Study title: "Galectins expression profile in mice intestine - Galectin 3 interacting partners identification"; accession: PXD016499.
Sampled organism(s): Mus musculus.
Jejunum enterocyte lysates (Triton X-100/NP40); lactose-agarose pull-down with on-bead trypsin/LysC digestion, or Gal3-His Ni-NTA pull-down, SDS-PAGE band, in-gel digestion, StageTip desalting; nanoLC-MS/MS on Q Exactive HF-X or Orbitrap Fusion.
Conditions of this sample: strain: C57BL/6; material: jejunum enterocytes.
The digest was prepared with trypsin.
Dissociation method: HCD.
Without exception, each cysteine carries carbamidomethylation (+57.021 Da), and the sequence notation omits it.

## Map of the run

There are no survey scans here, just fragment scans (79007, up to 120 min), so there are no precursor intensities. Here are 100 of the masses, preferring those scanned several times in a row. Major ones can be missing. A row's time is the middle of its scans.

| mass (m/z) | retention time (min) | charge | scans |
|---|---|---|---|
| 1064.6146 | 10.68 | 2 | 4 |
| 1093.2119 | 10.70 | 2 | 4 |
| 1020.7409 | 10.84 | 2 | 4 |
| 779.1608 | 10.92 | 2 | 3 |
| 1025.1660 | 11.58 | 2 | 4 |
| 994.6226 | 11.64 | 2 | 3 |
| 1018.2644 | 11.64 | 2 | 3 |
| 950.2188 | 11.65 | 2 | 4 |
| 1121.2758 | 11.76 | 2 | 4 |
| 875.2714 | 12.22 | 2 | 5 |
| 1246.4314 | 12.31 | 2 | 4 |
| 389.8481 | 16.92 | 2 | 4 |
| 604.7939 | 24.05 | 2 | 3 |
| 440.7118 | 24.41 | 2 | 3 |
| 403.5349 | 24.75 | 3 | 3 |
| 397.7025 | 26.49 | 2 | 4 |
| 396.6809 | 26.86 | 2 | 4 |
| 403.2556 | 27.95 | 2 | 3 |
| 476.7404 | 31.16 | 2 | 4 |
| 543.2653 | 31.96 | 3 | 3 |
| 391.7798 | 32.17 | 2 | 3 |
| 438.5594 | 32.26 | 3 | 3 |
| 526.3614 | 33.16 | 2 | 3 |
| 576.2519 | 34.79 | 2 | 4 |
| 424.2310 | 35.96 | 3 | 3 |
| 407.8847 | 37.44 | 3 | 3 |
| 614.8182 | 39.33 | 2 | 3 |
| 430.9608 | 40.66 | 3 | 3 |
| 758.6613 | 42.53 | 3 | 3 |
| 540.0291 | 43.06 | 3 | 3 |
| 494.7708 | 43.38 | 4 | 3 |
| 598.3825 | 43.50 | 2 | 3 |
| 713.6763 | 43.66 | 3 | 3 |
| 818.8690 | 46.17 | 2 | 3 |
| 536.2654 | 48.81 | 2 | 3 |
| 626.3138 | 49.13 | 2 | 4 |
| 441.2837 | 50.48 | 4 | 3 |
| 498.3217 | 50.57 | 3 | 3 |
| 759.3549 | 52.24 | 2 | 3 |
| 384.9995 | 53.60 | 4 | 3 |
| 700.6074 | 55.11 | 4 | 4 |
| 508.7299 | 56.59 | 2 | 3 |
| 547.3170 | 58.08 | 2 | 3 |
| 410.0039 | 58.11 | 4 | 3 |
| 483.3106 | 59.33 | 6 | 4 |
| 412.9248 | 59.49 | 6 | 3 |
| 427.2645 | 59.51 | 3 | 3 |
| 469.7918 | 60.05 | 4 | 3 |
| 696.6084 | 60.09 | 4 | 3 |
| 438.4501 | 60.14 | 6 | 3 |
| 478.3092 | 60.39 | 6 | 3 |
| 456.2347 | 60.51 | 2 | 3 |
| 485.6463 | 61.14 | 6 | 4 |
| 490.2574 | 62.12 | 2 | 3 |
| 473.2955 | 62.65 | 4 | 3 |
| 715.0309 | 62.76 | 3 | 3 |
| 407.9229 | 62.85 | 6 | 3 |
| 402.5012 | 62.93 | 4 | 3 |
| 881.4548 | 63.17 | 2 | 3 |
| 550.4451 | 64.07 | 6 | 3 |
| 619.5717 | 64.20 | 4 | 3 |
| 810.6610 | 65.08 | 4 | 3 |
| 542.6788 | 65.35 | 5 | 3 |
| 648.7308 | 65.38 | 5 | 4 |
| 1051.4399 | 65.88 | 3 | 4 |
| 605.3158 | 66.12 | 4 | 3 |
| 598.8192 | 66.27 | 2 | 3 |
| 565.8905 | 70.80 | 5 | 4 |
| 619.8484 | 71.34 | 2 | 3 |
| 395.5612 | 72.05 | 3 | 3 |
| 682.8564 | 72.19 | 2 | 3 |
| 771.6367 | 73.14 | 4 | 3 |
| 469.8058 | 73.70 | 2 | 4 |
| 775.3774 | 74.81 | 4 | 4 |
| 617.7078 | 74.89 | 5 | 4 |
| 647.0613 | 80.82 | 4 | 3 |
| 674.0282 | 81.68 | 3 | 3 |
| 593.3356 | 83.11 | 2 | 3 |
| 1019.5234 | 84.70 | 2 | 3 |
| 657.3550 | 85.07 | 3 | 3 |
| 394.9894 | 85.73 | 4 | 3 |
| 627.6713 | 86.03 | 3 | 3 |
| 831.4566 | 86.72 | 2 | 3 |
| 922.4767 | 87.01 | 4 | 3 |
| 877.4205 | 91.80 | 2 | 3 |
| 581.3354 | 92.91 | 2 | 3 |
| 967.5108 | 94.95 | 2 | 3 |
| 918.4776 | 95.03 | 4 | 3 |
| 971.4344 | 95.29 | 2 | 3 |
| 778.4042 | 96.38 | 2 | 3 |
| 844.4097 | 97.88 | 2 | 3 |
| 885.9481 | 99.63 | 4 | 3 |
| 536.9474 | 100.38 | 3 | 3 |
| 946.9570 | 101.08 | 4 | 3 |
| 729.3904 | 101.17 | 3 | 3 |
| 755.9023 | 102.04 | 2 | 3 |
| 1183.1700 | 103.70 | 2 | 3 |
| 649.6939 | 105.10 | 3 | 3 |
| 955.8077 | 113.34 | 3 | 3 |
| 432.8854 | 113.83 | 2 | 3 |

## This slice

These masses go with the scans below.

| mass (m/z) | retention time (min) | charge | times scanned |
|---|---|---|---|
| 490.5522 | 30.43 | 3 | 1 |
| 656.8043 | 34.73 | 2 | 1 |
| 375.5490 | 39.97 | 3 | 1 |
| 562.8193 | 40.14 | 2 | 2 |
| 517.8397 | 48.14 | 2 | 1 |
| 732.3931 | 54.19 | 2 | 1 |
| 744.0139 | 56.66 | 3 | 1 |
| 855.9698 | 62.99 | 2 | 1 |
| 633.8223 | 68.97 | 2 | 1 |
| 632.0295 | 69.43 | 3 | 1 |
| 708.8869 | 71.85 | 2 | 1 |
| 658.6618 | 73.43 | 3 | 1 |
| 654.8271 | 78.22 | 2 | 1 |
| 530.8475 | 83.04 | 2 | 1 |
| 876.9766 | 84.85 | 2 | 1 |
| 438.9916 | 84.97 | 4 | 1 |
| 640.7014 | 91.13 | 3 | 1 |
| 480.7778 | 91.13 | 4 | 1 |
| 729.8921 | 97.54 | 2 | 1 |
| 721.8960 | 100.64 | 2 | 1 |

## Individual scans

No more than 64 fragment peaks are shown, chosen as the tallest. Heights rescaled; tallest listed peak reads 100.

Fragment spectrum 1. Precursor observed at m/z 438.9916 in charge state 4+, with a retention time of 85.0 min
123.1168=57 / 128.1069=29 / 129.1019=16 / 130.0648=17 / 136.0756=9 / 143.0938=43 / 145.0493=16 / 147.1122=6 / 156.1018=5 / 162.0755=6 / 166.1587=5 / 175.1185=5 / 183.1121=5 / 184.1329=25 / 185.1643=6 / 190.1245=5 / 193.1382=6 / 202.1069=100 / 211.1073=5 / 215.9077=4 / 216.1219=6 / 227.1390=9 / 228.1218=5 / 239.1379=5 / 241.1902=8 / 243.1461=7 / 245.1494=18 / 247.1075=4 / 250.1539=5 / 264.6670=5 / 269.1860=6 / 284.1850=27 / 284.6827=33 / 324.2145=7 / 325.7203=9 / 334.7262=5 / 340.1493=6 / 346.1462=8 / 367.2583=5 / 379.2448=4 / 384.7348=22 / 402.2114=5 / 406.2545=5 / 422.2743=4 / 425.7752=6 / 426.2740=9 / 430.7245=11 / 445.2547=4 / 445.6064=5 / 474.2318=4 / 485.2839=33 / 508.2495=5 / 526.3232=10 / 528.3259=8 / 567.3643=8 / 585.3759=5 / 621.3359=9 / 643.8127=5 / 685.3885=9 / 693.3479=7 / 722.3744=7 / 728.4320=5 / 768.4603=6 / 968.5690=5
Match: (+42.01)-LLVVDKETDEFFKK
Chance of being right: 40%
Ion assignments:
mz,ion
128.11,a1
129.10,y1-H2O
147.11,y1
156.10,b1
241.19,a2
269.19,b2
422.27,y3
643.81,y10++
693.35,y11++

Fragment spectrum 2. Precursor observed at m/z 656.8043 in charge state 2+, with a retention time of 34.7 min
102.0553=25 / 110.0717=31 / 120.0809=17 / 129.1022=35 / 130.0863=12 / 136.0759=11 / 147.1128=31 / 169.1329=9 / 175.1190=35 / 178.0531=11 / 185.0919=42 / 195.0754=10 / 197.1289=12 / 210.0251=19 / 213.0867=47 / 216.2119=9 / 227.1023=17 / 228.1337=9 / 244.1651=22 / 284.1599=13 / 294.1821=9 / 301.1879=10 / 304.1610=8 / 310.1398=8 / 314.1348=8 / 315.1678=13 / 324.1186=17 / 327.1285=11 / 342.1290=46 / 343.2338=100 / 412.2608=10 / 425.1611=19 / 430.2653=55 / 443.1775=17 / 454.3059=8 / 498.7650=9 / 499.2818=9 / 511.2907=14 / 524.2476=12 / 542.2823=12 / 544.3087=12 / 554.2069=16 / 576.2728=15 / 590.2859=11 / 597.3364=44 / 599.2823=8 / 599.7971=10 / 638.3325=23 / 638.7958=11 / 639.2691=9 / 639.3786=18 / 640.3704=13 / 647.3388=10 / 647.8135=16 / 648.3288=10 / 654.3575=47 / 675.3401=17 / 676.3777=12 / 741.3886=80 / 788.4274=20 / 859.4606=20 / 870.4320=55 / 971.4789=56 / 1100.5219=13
Match: DPETESGPPVER
Chance of being right: 99%
Ion assignments:
mz,ion
102.06,immonium E
169.13,int(PV-CO)
175.12,y1
185.09,a2
195.08,b2-H2O
197.13,int(PV)
213.09,b2
227.10,int(PE)
294.18,int(PPV)
304.16,y2
314.13,a3
324.12,b3-H2O
342.13,b3
443.18,b4
554.21,b5-H2O
590.29,y11-H2O++
597.34,y5
654.36,y6
741.39,y7
870.43,y8
971.48,y9
1100.52,y10

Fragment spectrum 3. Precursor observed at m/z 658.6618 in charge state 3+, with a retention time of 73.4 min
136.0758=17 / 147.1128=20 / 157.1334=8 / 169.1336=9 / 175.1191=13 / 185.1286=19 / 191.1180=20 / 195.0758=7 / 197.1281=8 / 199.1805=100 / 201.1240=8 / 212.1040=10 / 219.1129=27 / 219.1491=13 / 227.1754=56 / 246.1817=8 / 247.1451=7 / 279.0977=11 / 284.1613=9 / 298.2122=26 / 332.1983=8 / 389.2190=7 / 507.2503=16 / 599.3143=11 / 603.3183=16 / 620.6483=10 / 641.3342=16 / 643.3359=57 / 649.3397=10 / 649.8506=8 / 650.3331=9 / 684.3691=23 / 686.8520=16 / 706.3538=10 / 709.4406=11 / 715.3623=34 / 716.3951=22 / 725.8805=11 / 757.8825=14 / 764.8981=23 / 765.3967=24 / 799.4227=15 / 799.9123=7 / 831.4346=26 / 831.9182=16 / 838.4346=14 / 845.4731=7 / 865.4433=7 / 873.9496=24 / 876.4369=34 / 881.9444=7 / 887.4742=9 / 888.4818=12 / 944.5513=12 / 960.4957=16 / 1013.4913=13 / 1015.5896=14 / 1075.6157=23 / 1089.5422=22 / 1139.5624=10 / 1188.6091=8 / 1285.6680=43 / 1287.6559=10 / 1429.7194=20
Match: NPTFM(+15.99)GLALHCIANVGSR
Chance of being right: 99%
Ion assignments:
mz,ion
175.12,y1
195.08,b2-NH3
212.10,b2
507.25,y9++
599.31,y11++
603.32,y6
620.65,y17+++
684.37,y13++
716.40,y7
725.88,y14-CH4SO++
757.88,y14++
876.44,y8
881.94,y16++
1013.49,y9

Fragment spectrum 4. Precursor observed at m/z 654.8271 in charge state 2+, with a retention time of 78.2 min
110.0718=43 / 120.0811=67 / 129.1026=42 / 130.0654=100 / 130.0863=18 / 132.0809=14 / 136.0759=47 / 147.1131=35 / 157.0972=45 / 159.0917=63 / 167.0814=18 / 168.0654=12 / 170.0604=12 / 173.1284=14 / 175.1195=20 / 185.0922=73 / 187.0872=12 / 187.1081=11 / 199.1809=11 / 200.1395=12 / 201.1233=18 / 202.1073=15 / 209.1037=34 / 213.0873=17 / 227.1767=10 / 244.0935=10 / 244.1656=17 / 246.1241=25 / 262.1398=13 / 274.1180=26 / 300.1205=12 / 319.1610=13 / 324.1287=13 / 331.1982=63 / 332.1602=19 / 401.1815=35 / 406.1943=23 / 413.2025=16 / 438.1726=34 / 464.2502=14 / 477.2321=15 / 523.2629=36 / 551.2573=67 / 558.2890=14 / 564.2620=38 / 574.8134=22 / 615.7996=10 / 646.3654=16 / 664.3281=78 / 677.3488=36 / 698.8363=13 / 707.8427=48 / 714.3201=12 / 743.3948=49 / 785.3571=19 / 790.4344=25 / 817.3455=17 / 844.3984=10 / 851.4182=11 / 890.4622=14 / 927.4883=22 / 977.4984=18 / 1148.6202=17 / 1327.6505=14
Match: (+42.01)-AAFSFPSEVPSK
Chance of being right: 80%
Ion assignments:
mz,ion
120.08,immonium F
129.10,y1-H2O
130.09,y1-NH3
147.11,y1
157.10,a2
167.08,b2-H2O
185.09,b2
331.20,y3
332.16,b3
401.18,b4-H2O
413.20,int(PSEV)
743.39,y7
890.46,y8
977.50,y9

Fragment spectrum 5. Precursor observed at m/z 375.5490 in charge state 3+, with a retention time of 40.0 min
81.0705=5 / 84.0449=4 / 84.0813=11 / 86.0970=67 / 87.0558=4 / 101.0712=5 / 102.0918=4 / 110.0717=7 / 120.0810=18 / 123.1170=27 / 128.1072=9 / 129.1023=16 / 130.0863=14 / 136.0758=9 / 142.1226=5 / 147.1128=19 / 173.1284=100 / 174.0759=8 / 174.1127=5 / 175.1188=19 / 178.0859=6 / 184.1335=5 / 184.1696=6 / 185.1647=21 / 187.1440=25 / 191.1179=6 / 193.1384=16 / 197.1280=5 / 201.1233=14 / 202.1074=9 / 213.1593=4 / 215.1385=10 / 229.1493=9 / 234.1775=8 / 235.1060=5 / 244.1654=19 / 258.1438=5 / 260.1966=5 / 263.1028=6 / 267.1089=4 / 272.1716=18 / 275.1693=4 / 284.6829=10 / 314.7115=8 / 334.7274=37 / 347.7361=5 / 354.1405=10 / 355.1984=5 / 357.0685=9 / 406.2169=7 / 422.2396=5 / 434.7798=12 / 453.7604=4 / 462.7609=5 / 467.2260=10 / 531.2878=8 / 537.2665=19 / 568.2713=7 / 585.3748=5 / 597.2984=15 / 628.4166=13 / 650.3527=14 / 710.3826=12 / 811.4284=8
Match: SILTLSHEPK
Chance of being right: 99%
Ion assignments:
mz,ion
84.04,immonium E-H2O
84.08,immonium K-NH3
86.10,immonium L/I
110.07,immonium H
129.10,y1-H2O
130.09,y1-NH3
147.11,y1
173.13,a2
201.12,b2
244.17,y2
354.14,int(SHE)
355.20,y3-H2O
406.22,y7++
453.76,y8-H2O++
462.76,y8++
467.23,int(LSHE)
597.30,y5
710.38,y6
811.43,y7

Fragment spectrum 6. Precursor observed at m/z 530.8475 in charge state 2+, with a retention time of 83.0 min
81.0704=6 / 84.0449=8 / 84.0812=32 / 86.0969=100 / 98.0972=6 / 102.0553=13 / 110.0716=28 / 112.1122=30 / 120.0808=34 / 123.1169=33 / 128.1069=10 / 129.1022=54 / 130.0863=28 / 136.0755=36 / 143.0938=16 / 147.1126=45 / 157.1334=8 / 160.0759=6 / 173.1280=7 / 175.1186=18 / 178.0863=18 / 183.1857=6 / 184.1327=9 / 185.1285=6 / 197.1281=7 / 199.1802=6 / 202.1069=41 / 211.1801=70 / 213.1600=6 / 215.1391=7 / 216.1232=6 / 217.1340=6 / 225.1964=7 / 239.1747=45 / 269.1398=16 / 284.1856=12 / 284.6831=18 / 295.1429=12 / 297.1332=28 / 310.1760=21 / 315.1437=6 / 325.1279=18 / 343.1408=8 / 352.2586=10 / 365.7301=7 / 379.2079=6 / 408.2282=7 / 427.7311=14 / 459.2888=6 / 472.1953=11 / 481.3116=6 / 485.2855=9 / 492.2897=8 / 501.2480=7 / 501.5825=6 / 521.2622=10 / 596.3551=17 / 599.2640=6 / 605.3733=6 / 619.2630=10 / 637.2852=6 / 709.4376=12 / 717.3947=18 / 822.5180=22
Match: (+26.02)-VLLLHQLAK
Chance of being right: 60%
Ion assignments:
mz,ion
84.04,immonium Q-NH3
84.08,immonium K-NH3
86.10,immonium L/I
98.10,a1
110.07,immonium H
129.10,y1-H2O
130.09,y1-NH3
147.11,y1
211.18,a2
239.17,b2
352.26,b3
365.73,b6++
379.21,int(LHQ)
459.29,y4
492.29,int(LLHQ)
596.36,y5
709.44,y6
822.52,y7

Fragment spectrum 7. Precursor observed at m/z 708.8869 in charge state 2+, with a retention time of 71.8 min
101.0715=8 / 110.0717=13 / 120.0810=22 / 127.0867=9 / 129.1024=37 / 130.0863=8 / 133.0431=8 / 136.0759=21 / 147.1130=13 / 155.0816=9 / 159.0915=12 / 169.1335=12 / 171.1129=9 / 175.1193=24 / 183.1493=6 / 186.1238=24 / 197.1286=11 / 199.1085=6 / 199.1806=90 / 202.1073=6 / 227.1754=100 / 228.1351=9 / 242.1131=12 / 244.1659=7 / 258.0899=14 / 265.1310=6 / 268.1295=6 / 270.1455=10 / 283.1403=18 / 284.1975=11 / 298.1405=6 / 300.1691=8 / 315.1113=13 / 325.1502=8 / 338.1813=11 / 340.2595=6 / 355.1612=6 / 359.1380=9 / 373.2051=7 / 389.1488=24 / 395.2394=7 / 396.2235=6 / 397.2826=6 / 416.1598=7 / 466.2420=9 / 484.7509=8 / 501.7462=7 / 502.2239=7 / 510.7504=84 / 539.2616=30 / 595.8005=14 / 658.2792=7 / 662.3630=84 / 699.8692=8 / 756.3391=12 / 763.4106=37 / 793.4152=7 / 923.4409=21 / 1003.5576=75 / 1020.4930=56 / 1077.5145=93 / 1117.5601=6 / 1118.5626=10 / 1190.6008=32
Match: LLLGPCTPVQYR
Chance of being right: 99%
Ion assignments:
mz,ion
101.07,immonium Q
127.09,int(GP-CO)
133.04,immonium C(cam)
136.08,immonium Y
155.08,int(GP)
169.13,int(PV-CO)
171.11,int(LG)
175.12,y1
197.13,int(PV)
199.11,int(TP)
199.18,a2
227.18,b2
228.14,int(VQ)
258.09,int(PC)
284.20,int(LLG)
315.11,int(GPC)
338.18,y2
340.26,b3
359.14,int(PCT)
373.21,y6-H2O++
397.28,b4
416.16,int(GPCT)
466.24,y3
501.75,y8-H2O++
510.75,y8++
539.26,y9++
595.80,y10++
662.36,y5
763.41,y6
923.44,y7
1020.49,y8
1077.51,y9
1190.60,y10

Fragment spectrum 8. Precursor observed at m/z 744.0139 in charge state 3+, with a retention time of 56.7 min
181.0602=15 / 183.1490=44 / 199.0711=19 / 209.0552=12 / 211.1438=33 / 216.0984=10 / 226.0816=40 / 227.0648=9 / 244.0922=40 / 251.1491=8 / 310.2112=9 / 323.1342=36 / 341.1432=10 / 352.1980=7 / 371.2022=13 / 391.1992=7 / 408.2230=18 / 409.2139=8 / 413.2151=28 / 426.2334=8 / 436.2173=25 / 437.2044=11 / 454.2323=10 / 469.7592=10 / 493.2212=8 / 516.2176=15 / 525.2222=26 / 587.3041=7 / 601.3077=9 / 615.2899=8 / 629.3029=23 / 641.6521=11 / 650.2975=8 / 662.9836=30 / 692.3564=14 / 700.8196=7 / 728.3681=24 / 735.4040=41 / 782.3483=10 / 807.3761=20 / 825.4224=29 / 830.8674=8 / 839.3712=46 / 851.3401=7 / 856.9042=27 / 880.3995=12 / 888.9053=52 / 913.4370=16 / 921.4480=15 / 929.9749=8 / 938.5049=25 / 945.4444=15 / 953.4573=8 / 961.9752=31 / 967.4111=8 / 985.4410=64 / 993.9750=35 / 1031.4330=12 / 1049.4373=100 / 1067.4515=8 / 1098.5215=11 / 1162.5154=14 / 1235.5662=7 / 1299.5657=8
Match: ENPLVNYTHLPTAM(+15.99)M(+15.99)DHSK
Chance of being right: 99%
Ion assignments:
mz,ion
183.15,int(PL-CO)
211.14,int(PL)
216.10,a2
226.08,b2-H2O
227.06,b2-NH3
244.09,b2
251.15,int(HL)
310.21,int(PLV)
323.13,b3-H2O
341.14,b3
352.20,int(THL)
371.20,y3
426.23,a4
436.22,b4-H2O
437.20,b4-NH3
454.23,b4
493.22,y9-CH4SO++
516.22,y9-H2O++
525.22,y9++
650.30,y11++
662.98,y17+++
700.82,y12++
782.35,y13++
807.38,y14-CH4SO++
830.87,y14-NH3++
839.37,y14++
851.34,y7
856.90,y15-CH4SO++
880.40,y15-NH3++
888.91,y15++
913.44,b8-H2O
945.44,y16++
961.98,y17-CH4SO++
985.44,y9-CH4SO
993.98,y17++
1031.43,y9-H2O
1049.44,y9
1098.52,y10-CH4SO
1162.52,y10
1299.57,y11

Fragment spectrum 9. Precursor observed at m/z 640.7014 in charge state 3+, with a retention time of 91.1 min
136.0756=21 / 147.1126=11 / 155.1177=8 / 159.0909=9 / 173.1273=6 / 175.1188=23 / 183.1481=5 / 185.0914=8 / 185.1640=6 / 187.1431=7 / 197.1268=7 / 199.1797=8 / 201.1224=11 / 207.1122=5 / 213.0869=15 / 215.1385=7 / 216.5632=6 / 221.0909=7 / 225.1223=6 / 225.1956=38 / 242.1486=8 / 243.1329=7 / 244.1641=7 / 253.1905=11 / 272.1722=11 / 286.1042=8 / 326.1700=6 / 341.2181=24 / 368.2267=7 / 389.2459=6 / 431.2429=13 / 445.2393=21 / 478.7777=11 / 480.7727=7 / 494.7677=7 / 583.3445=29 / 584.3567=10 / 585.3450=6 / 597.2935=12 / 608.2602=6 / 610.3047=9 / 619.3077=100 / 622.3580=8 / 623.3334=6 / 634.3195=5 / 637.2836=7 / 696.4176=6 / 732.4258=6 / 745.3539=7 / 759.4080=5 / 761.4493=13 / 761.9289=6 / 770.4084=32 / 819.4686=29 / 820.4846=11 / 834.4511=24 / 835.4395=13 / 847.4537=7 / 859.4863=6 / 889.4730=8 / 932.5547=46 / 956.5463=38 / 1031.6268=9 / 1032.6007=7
Match: (+26.02)-IIKPCNHVLSLSFPIR
Chance of being right: 35%
Ion assignments:
mz,ion
175.12,y1
225.20,a2
253.19,b2
368.23,y3-NH3
445.24,b7++
494.77,b8++
608.26,int(PCNHV)
732.43,y6
759.41,b13-H2O++
770.41,y13++
819.47,y7
834.45,y14++
889.47,b7
932.55,y8
1031.63,y9

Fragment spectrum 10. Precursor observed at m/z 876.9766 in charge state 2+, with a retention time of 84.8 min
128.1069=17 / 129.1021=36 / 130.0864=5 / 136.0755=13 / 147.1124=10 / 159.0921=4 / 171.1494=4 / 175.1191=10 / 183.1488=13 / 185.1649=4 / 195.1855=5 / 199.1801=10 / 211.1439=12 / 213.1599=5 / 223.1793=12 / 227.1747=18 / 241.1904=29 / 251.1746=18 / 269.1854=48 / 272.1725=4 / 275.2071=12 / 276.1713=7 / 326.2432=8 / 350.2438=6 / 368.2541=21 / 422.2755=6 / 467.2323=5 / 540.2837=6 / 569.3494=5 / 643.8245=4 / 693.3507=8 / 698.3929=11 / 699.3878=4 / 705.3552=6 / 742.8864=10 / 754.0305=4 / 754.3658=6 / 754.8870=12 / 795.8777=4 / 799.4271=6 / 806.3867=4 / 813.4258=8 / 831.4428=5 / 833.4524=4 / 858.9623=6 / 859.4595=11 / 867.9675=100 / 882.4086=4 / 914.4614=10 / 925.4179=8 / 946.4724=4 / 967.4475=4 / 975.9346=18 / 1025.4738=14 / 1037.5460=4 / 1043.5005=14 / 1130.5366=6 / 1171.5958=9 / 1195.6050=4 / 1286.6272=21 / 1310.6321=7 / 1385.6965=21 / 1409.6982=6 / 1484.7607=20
Match: (+42.01)-LLVVDKETDEFFKK
Chance of being right: 80%
Ion assignments:
mz,ion
128.11,a1
129.10,y1-H2O
130.09,y1-NH3
147.11,y1
185.16,int(LV-CO)
213.16,int(LV)
241.19,a2
251.17,b2-H2O
269.19,b2
275.21,y2
276.17,int(FK)
350.24,b3-H2O
368.25,b3
422.28,y3
569.35,y4
643.82,y10++
693.35,y11++
698.39,y5
742.89,y12++
799.43,y13++
867.97,prec-H2O++
914.46,y7
1037.55,b9-H2O
1043.50,y8
1171.60,y9
1286.63,y10
1385.70,y11
1484.76,y12

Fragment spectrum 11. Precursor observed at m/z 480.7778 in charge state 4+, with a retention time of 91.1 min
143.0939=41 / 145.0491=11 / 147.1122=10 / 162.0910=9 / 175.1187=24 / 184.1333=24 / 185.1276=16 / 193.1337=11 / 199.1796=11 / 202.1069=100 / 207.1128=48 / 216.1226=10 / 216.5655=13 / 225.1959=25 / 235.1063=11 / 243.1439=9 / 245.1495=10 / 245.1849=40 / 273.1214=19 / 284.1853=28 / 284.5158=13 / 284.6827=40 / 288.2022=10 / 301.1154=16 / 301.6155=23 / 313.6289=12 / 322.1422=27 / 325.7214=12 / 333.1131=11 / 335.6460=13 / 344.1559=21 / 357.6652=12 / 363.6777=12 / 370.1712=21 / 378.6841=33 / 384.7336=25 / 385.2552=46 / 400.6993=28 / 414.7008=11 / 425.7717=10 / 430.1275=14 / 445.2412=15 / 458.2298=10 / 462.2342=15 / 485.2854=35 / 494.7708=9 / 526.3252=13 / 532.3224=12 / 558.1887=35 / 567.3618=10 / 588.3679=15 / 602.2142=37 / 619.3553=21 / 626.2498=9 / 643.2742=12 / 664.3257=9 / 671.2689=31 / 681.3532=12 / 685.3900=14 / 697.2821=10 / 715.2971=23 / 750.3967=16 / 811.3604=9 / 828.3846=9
Match: (+26.02)-IIKPCNHVLSLSFPIR
Chance of being right: 35%
Ion assignments:
mz,ion
175.12,y1
193.13,y3++
225.20,a2
288.20,y2
385.26,y3
445.24,b7++
494.77,b8++
532.32,y4
619.36,y5

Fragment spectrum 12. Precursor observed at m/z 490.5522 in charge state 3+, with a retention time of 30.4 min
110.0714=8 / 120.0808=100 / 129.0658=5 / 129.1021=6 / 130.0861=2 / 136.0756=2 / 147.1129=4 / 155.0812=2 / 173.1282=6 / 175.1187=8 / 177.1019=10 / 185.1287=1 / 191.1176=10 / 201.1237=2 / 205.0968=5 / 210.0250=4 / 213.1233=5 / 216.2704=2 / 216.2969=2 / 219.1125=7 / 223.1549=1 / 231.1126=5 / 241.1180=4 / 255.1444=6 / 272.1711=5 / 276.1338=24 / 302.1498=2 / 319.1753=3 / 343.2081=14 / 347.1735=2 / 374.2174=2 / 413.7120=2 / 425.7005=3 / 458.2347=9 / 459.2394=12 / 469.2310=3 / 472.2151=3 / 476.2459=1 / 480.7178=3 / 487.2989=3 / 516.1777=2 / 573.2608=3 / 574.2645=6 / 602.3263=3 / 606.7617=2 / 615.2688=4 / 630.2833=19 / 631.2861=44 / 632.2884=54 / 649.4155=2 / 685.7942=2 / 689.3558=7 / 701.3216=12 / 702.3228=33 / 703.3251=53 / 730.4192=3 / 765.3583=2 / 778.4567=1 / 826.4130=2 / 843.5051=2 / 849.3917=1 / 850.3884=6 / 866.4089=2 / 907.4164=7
Match: (+26.02)-VDCDQHSDIAQR
Chance of being right: 35%
Ion assignments:
mz,ion
110.07,immonium H
175.12,y1
213.12,a2
241.12,b2
374.22,y3
413.71,y7++
469.23,y8-NH3++
487.30,y4
516.18,b4
602.33,y5
606.76,y10-NH3++
615.27,y10++
689.36,y6
826.41,y7

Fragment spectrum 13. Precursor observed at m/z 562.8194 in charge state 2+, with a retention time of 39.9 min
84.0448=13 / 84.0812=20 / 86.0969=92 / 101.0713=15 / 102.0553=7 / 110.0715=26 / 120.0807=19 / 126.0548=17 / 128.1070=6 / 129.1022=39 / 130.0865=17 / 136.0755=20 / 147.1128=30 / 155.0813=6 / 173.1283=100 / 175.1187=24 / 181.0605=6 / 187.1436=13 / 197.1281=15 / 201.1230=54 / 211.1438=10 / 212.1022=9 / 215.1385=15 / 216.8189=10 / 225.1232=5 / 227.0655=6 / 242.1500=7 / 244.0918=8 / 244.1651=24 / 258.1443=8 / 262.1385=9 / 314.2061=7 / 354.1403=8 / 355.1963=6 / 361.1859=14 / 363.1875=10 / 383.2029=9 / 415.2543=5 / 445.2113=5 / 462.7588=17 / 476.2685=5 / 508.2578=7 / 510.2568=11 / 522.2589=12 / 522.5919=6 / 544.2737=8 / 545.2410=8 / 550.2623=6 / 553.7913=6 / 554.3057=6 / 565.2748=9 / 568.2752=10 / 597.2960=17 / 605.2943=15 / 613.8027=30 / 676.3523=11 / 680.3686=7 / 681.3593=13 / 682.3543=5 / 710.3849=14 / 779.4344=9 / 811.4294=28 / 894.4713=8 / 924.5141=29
Same neutral mass as scan 5, in a different charge state and at about the same time. The peaks in common include scan 5's b2, y1, y2, y5, y6, y7 and y8++.
Match: SILTLSHEPK
Chance of being right: 99%
Ion assignments:
mz,ion
84.04,immonium E-H2O
84.08,immonium K-NH3
86.10,immonium L/I
102.06,immonium E
110.07,immonium H
129.10,y1-H2O
130.09,y1-NH3
147.11,y1
173.13,a2
187.14,int(LT-CO)
197.13,int(LT-H2O)
201.12,b2
215.14,int(LT)
244.17,y2
314.21,b3
354.14,int(SHE)
355.20,y3-H2O
415.25,b4
462.76,y8++
554.31,prec-NH3++
597.30,y5
710.38,y6
811.43,y7
924.51,y8

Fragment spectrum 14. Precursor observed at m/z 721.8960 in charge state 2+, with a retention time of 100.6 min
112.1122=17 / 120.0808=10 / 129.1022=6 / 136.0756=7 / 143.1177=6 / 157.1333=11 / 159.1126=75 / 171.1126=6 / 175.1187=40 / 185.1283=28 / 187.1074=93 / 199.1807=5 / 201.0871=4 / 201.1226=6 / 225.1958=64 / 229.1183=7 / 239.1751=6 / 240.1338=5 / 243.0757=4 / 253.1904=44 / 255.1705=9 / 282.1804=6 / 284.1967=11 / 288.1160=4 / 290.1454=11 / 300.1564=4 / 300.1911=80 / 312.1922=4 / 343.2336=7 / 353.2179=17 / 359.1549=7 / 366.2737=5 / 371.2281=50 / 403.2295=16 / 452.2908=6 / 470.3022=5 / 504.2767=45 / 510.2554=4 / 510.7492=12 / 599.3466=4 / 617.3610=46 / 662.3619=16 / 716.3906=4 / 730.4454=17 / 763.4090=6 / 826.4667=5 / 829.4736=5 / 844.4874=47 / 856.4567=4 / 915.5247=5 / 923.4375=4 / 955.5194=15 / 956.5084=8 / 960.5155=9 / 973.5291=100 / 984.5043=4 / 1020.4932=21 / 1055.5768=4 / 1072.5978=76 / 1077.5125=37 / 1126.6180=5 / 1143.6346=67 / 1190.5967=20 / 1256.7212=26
Relative to scan 7, the neutral mass is about 26.02 Da heavier. The peaks in common include that scan's y1, y5, y6, y7, y8, y8++, y9 and y10. Shifted by that mass: that scan's b2 to 253.19, b3 to 366.27.
Match: (+26.02)-LLLGPCTPVQYR
Chance of being right: 75%
Ion assignments:
mz,ion
112.11,a1
136.08,immonium Y
175.12,y1
225.20,a2
253.19,b2
284.20,int(LLG)
366.27,b3
510.75,y8++
662.36,y5
763.41,y6
923.44,y7
1020.49,y8
1077.51,y9
1190.60,y10

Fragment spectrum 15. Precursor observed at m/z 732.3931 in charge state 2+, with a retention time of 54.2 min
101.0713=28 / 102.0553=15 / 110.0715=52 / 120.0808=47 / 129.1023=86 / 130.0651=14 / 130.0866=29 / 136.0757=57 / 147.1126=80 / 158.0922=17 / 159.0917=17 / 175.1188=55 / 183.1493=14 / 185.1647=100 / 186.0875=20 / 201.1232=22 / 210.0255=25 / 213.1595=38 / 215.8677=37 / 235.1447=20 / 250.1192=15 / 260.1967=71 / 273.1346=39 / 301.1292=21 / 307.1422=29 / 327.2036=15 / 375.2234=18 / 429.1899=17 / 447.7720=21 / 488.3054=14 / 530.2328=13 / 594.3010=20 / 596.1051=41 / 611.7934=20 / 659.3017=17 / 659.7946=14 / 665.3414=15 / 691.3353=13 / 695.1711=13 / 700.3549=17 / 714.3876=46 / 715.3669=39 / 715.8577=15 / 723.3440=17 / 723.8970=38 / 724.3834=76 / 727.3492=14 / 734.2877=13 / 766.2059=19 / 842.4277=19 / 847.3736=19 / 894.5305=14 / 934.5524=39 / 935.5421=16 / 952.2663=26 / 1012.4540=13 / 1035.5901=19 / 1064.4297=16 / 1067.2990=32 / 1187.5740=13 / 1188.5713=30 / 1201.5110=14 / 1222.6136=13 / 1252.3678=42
Match: NWQTPLHIAAANK
Chance of being right: 90%
Ion assignments:
mz,ion
101.07,immonium Q
110.07,immonium H
129.10,y1-H2O
130.09,y1-NH3
147.11,y1
159.09,immonium W
273.13,a2
301.13,b2
429.19,b3
530.23,b4
723.34,b6-NH3
934.55,y9
1035.59,y10

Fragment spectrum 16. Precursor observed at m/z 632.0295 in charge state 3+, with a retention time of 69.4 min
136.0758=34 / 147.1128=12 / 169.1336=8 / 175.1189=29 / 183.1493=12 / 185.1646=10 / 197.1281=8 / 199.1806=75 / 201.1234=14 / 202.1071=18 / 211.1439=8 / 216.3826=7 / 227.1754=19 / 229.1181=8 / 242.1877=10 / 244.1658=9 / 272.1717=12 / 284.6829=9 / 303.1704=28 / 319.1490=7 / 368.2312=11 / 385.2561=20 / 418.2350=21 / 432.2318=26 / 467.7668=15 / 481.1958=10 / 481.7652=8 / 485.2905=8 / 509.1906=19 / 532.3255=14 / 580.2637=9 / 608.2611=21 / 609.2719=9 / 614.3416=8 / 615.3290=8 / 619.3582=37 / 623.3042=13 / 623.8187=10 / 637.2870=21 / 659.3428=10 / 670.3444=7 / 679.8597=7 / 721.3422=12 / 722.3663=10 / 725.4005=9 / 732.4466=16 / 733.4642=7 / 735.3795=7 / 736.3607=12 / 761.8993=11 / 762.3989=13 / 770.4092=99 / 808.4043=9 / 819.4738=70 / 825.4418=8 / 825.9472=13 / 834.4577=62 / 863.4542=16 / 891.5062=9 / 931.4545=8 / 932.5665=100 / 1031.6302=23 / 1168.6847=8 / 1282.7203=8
Match: IIKPCNHVLSLSFPIR
Chance of being right: 99%
Ion assignments:
mz,ion
169.13,b3-H2O++
175.12,y1
183.15,int(PI-CO)
199.18,a2
201.12,int(LS)
211.14,int(PI)
227.18,b2
242.19,int(IK)
368.23,y3-NH3
385.26,y3
432.23,b7++
481.77,b8++
509.19,int(PCNH)
532.33,y4
608.26,int(PCNHV)
619.36,y5
721.34,int(PCNHVL)
732.45,y6
761.90,y13-NH3++
762.40,y13-NH3++ iso1
770.41,y13++
819.47,y7
825.95,y14-NH3++
834.46,y14++
863.45,b7
932.57,y8
1031.63,y9
1168.68,y10
1282.72,y11

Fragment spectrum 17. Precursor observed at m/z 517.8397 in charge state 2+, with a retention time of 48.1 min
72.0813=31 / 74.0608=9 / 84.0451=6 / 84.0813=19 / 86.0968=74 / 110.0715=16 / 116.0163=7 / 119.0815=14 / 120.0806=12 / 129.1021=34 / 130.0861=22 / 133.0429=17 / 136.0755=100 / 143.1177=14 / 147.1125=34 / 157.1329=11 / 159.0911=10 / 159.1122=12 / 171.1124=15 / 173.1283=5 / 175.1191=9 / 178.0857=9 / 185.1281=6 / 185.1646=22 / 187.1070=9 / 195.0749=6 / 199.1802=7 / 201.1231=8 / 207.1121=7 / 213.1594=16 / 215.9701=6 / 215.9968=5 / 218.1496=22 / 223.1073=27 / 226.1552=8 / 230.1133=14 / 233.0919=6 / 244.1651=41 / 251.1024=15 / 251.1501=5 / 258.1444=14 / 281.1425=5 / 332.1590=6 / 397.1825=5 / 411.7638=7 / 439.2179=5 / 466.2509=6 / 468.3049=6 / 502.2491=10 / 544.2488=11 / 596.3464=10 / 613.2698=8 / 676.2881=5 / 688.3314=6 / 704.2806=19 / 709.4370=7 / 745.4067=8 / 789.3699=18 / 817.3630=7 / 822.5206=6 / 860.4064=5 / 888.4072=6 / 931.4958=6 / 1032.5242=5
Match: VLLLHQLAK
Chance of being right: 99%
Ion assignments:
mz,ion
72.08,immonium V
84.05,immonium Q-NH3
84.08,immonium K-NH3
86.10,immonium L/I
110.07,immonium H
129.10,y1-H2O
130.09,y1-NH3
147.11,y1
185.16,a2
201.12,y2-NH3
213.16,b2
218.15,y2
411.76,y7++
468.30,y8++
596.35,y5
709.44,y6
822.52,y7

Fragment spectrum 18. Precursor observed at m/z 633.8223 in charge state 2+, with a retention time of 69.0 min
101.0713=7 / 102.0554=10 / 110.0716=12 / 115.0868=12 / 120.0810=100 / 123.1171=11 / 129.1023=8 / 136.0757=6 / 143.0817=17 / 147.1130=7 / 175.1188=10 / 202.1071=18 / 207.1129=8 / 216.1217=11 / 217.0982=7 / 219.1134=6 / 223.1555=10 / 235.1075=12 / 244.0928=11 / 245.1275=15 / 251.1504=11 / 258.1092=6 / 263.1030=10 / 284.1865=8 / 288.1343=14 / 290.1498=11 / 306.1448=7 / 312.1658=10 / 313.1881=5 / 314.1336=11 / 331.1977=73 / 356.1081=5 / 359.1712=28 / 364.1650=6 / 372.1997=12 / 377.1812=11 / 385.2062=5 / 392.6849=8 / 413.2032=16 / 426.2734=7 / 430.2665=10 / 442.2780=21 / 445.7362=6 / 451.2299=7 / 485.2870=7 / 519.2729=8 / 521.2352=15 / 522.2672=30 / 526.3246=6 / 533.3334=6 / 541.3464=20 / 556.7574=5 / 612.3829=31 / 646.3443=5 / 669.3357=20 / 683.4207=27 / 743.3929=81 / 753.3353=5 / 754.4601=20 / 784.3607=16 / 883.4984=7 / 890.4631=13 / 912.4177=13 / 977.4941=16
Match: AAFSFPSEVPSK
Chance of being right: 99%
Ion assignments:
mz,ion
102.06,immonium E
115.09,a2
120.08,immonium F
129.10,y1-H2O
143.08,b2
147.11,y1
207.11,int(FS-CO)
217.10,int(FS-H2O)
219.11,int(AF)
235.11,int(FS)
245.13,int(FP)
288.13,int(AFS-H2O)
290.15,b3
306.14,int(AFS)
313.19,y3-H2O
314.13,int(PSE)
331.20,y3
359.17,b4-H2O
372.20,y7++
377.18,b4
413.20,int(PSEV)
430.27,y4
445.74,y8++
646.34,y6
743.39,y7
890.46,y8
977.49,y9

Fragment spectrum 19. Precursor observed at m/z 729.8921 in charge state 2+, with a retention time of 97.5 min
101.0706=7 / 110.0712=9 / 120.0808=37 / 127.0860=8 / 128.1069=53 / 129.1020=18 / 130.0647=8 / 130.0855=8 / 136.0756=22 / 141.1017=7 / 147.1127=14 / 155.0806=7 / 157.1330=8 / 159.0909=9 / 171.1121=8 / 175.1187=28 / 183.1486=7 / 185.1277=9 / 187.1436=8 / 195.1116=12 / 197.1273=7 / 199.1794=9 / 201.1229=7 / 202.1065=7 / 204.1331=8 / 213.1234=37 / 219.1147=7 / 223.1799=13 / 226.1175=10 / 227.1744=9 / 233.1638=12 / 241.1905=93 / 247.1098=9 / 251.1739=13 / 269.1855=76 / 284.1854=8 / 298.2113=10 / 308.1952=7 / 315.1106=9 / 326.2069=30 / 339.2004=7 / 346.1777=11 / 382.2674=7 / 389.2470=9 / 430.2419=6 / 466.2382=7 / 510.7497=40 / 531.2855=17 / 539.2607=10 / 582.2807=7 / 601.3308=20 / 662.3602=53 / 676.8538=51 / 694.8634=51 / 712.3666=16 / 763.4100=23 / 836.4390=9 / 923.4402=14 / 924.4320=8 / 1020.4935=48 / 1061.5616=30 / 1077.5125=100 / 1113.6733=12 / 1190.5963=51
Compared with scan 7, this peptide measures about 42.01 Da heavier. Recurring here: that scan's y5, y6, y7, y8, y8++, y9, y9++ and y10. Shifted by that mass: that scan's b2 to 269.19, b3 to 382.27.
Match: (+42.01)-LLLGPCTPVQYR
Chance of being right: 65%
Ion assignments:
mz,ion
101.07,immonium Q
127.09,int(GP-CO)
128.11,a1
136.08,immonium Y
155.08,int(GP)
171.11,int(LG)
175.12,y1
197.13,int(PV)
199.18,int(LL-CO)
227.17,int(LL)
241.19,a2
251.17,b2-H2O
269.19,b2
315.11,int(GPC)
382.27,b3
466.24,y3
510.75,y8++
539.26,y9++
662.36,y5
763.41,y6
923.44,y7
1020.49,y8
1077.51,y9
1190.60,y10

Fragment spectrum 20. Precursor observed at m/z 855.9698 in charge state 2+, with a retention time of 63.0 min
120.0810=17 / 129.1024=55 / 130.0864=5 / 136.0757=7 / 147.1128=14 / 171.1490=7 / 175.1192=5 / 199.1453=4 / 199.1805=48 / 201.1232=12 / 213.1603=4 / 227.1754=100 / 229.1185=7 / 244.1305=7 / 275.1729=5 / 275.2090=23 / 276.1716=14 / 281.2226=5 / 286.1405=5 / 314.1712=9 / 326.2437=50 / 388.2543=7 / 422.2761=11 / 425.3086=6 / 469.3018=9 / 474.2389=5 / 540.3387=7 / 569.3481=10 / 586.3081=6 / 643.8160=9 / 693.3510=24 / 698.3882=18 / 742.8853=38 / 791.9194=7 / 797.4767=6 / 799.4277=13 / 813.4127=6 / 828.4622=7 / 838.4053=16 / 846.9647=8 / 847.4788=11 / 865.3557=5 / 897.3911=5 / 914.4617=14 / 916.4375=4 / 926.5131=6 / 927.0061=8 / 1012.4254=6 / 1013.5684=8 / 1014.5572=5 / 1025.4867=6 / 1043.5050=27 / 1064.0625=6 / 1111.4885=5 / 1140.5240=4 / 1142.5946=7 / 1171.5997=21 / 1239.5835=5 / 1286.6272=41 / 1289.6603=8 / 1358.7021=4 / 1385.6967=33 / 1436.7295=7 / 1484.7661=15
Match: LLVVDKETDEFFKK
Chance of being right: 99%
Ion assignments:
mz,ion
120.08,immonium F
129.10,y1-H2O
130.09,y1-NH3
147.11,y1
171.15,int(VV-CO)
199.15,int(VV)
199.18,a2
213.16,int(LV)
227.18,b2
244.13,int(DK)
275.21,y2
276.17,int(FK)
314.17,int(VVD)
326.24,b3
422.28,y3
425.31,b4
540.34,b5
569.35,y4
586.31,y9++
643.82,y10++
693.35,y11++
698.39,y5
742.89,y12++
797.48,b7
799.43,y13++
813.41,y6
846.96,prec-H2O++
914.46,y7
1025.49,y8-H2O
1043.51,y8
1142.59,b10
1171.60,y9
1286.63,y10
1289.66,b11
1385.70,y11
1436.73,b12
1484.77,y12

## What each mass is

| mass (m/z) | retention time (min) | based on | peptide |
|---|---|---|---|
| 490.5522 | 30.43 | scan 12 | (+26.02)-VDCDQHSDIAQR (only a guess) |
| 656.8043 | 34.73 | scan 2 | DPETESGPPVER |
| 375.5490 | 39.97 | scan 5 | SILTLSHEPK |
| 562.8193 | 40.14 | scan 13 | SILTLSHEPK |
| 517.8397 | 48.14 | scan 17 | VLLLHQLAK |
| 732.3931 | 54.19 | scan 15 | NWQTPLHIAAANK |
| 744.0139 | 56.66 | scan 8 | ENPLVNYTHLPTAM(+15.99)M(+15.99)DHSK |
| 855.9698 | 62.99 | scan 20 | LLVVDKETDEFFKK |
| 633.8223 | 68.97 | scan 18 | AAFSFPSEVPSK |
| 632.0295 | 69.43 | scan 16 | IIKPCNHVLSLSFPIR |
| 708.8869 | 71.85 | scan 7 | LLLGPCTPVQYR |
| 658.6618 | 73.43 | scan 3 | NPTFM(+15.99)GLALHCIANVGSR |
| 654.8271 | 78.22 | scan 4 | (+42.01)-AAFSFPSEVPSK (uncertain) |
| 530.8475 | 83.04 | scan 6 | (+26.02)-VLLLHQLAK (uncertain) |
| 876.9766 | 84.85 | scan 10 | (+42.01)-LLVVDKETDEFFKK (uncertain) |
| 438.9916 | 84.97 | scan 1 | (+42.01)-LLVVDKETDEFFKK (only a guess) |
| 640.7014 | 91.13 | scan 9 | (+26.02)-IIKPCNHVLSLSFPIR (only a guess) |
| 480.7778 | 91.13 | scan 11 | (+26.02)-IIKPCNHVLSLSFPIR (only a guess) |
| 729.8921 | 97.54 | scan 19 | (+42.01)-LLLGPCTPVQYR (uncertain) |
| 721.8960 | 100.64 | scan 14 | (+26.02)-LLLGPCTPVQYR (uncertain) |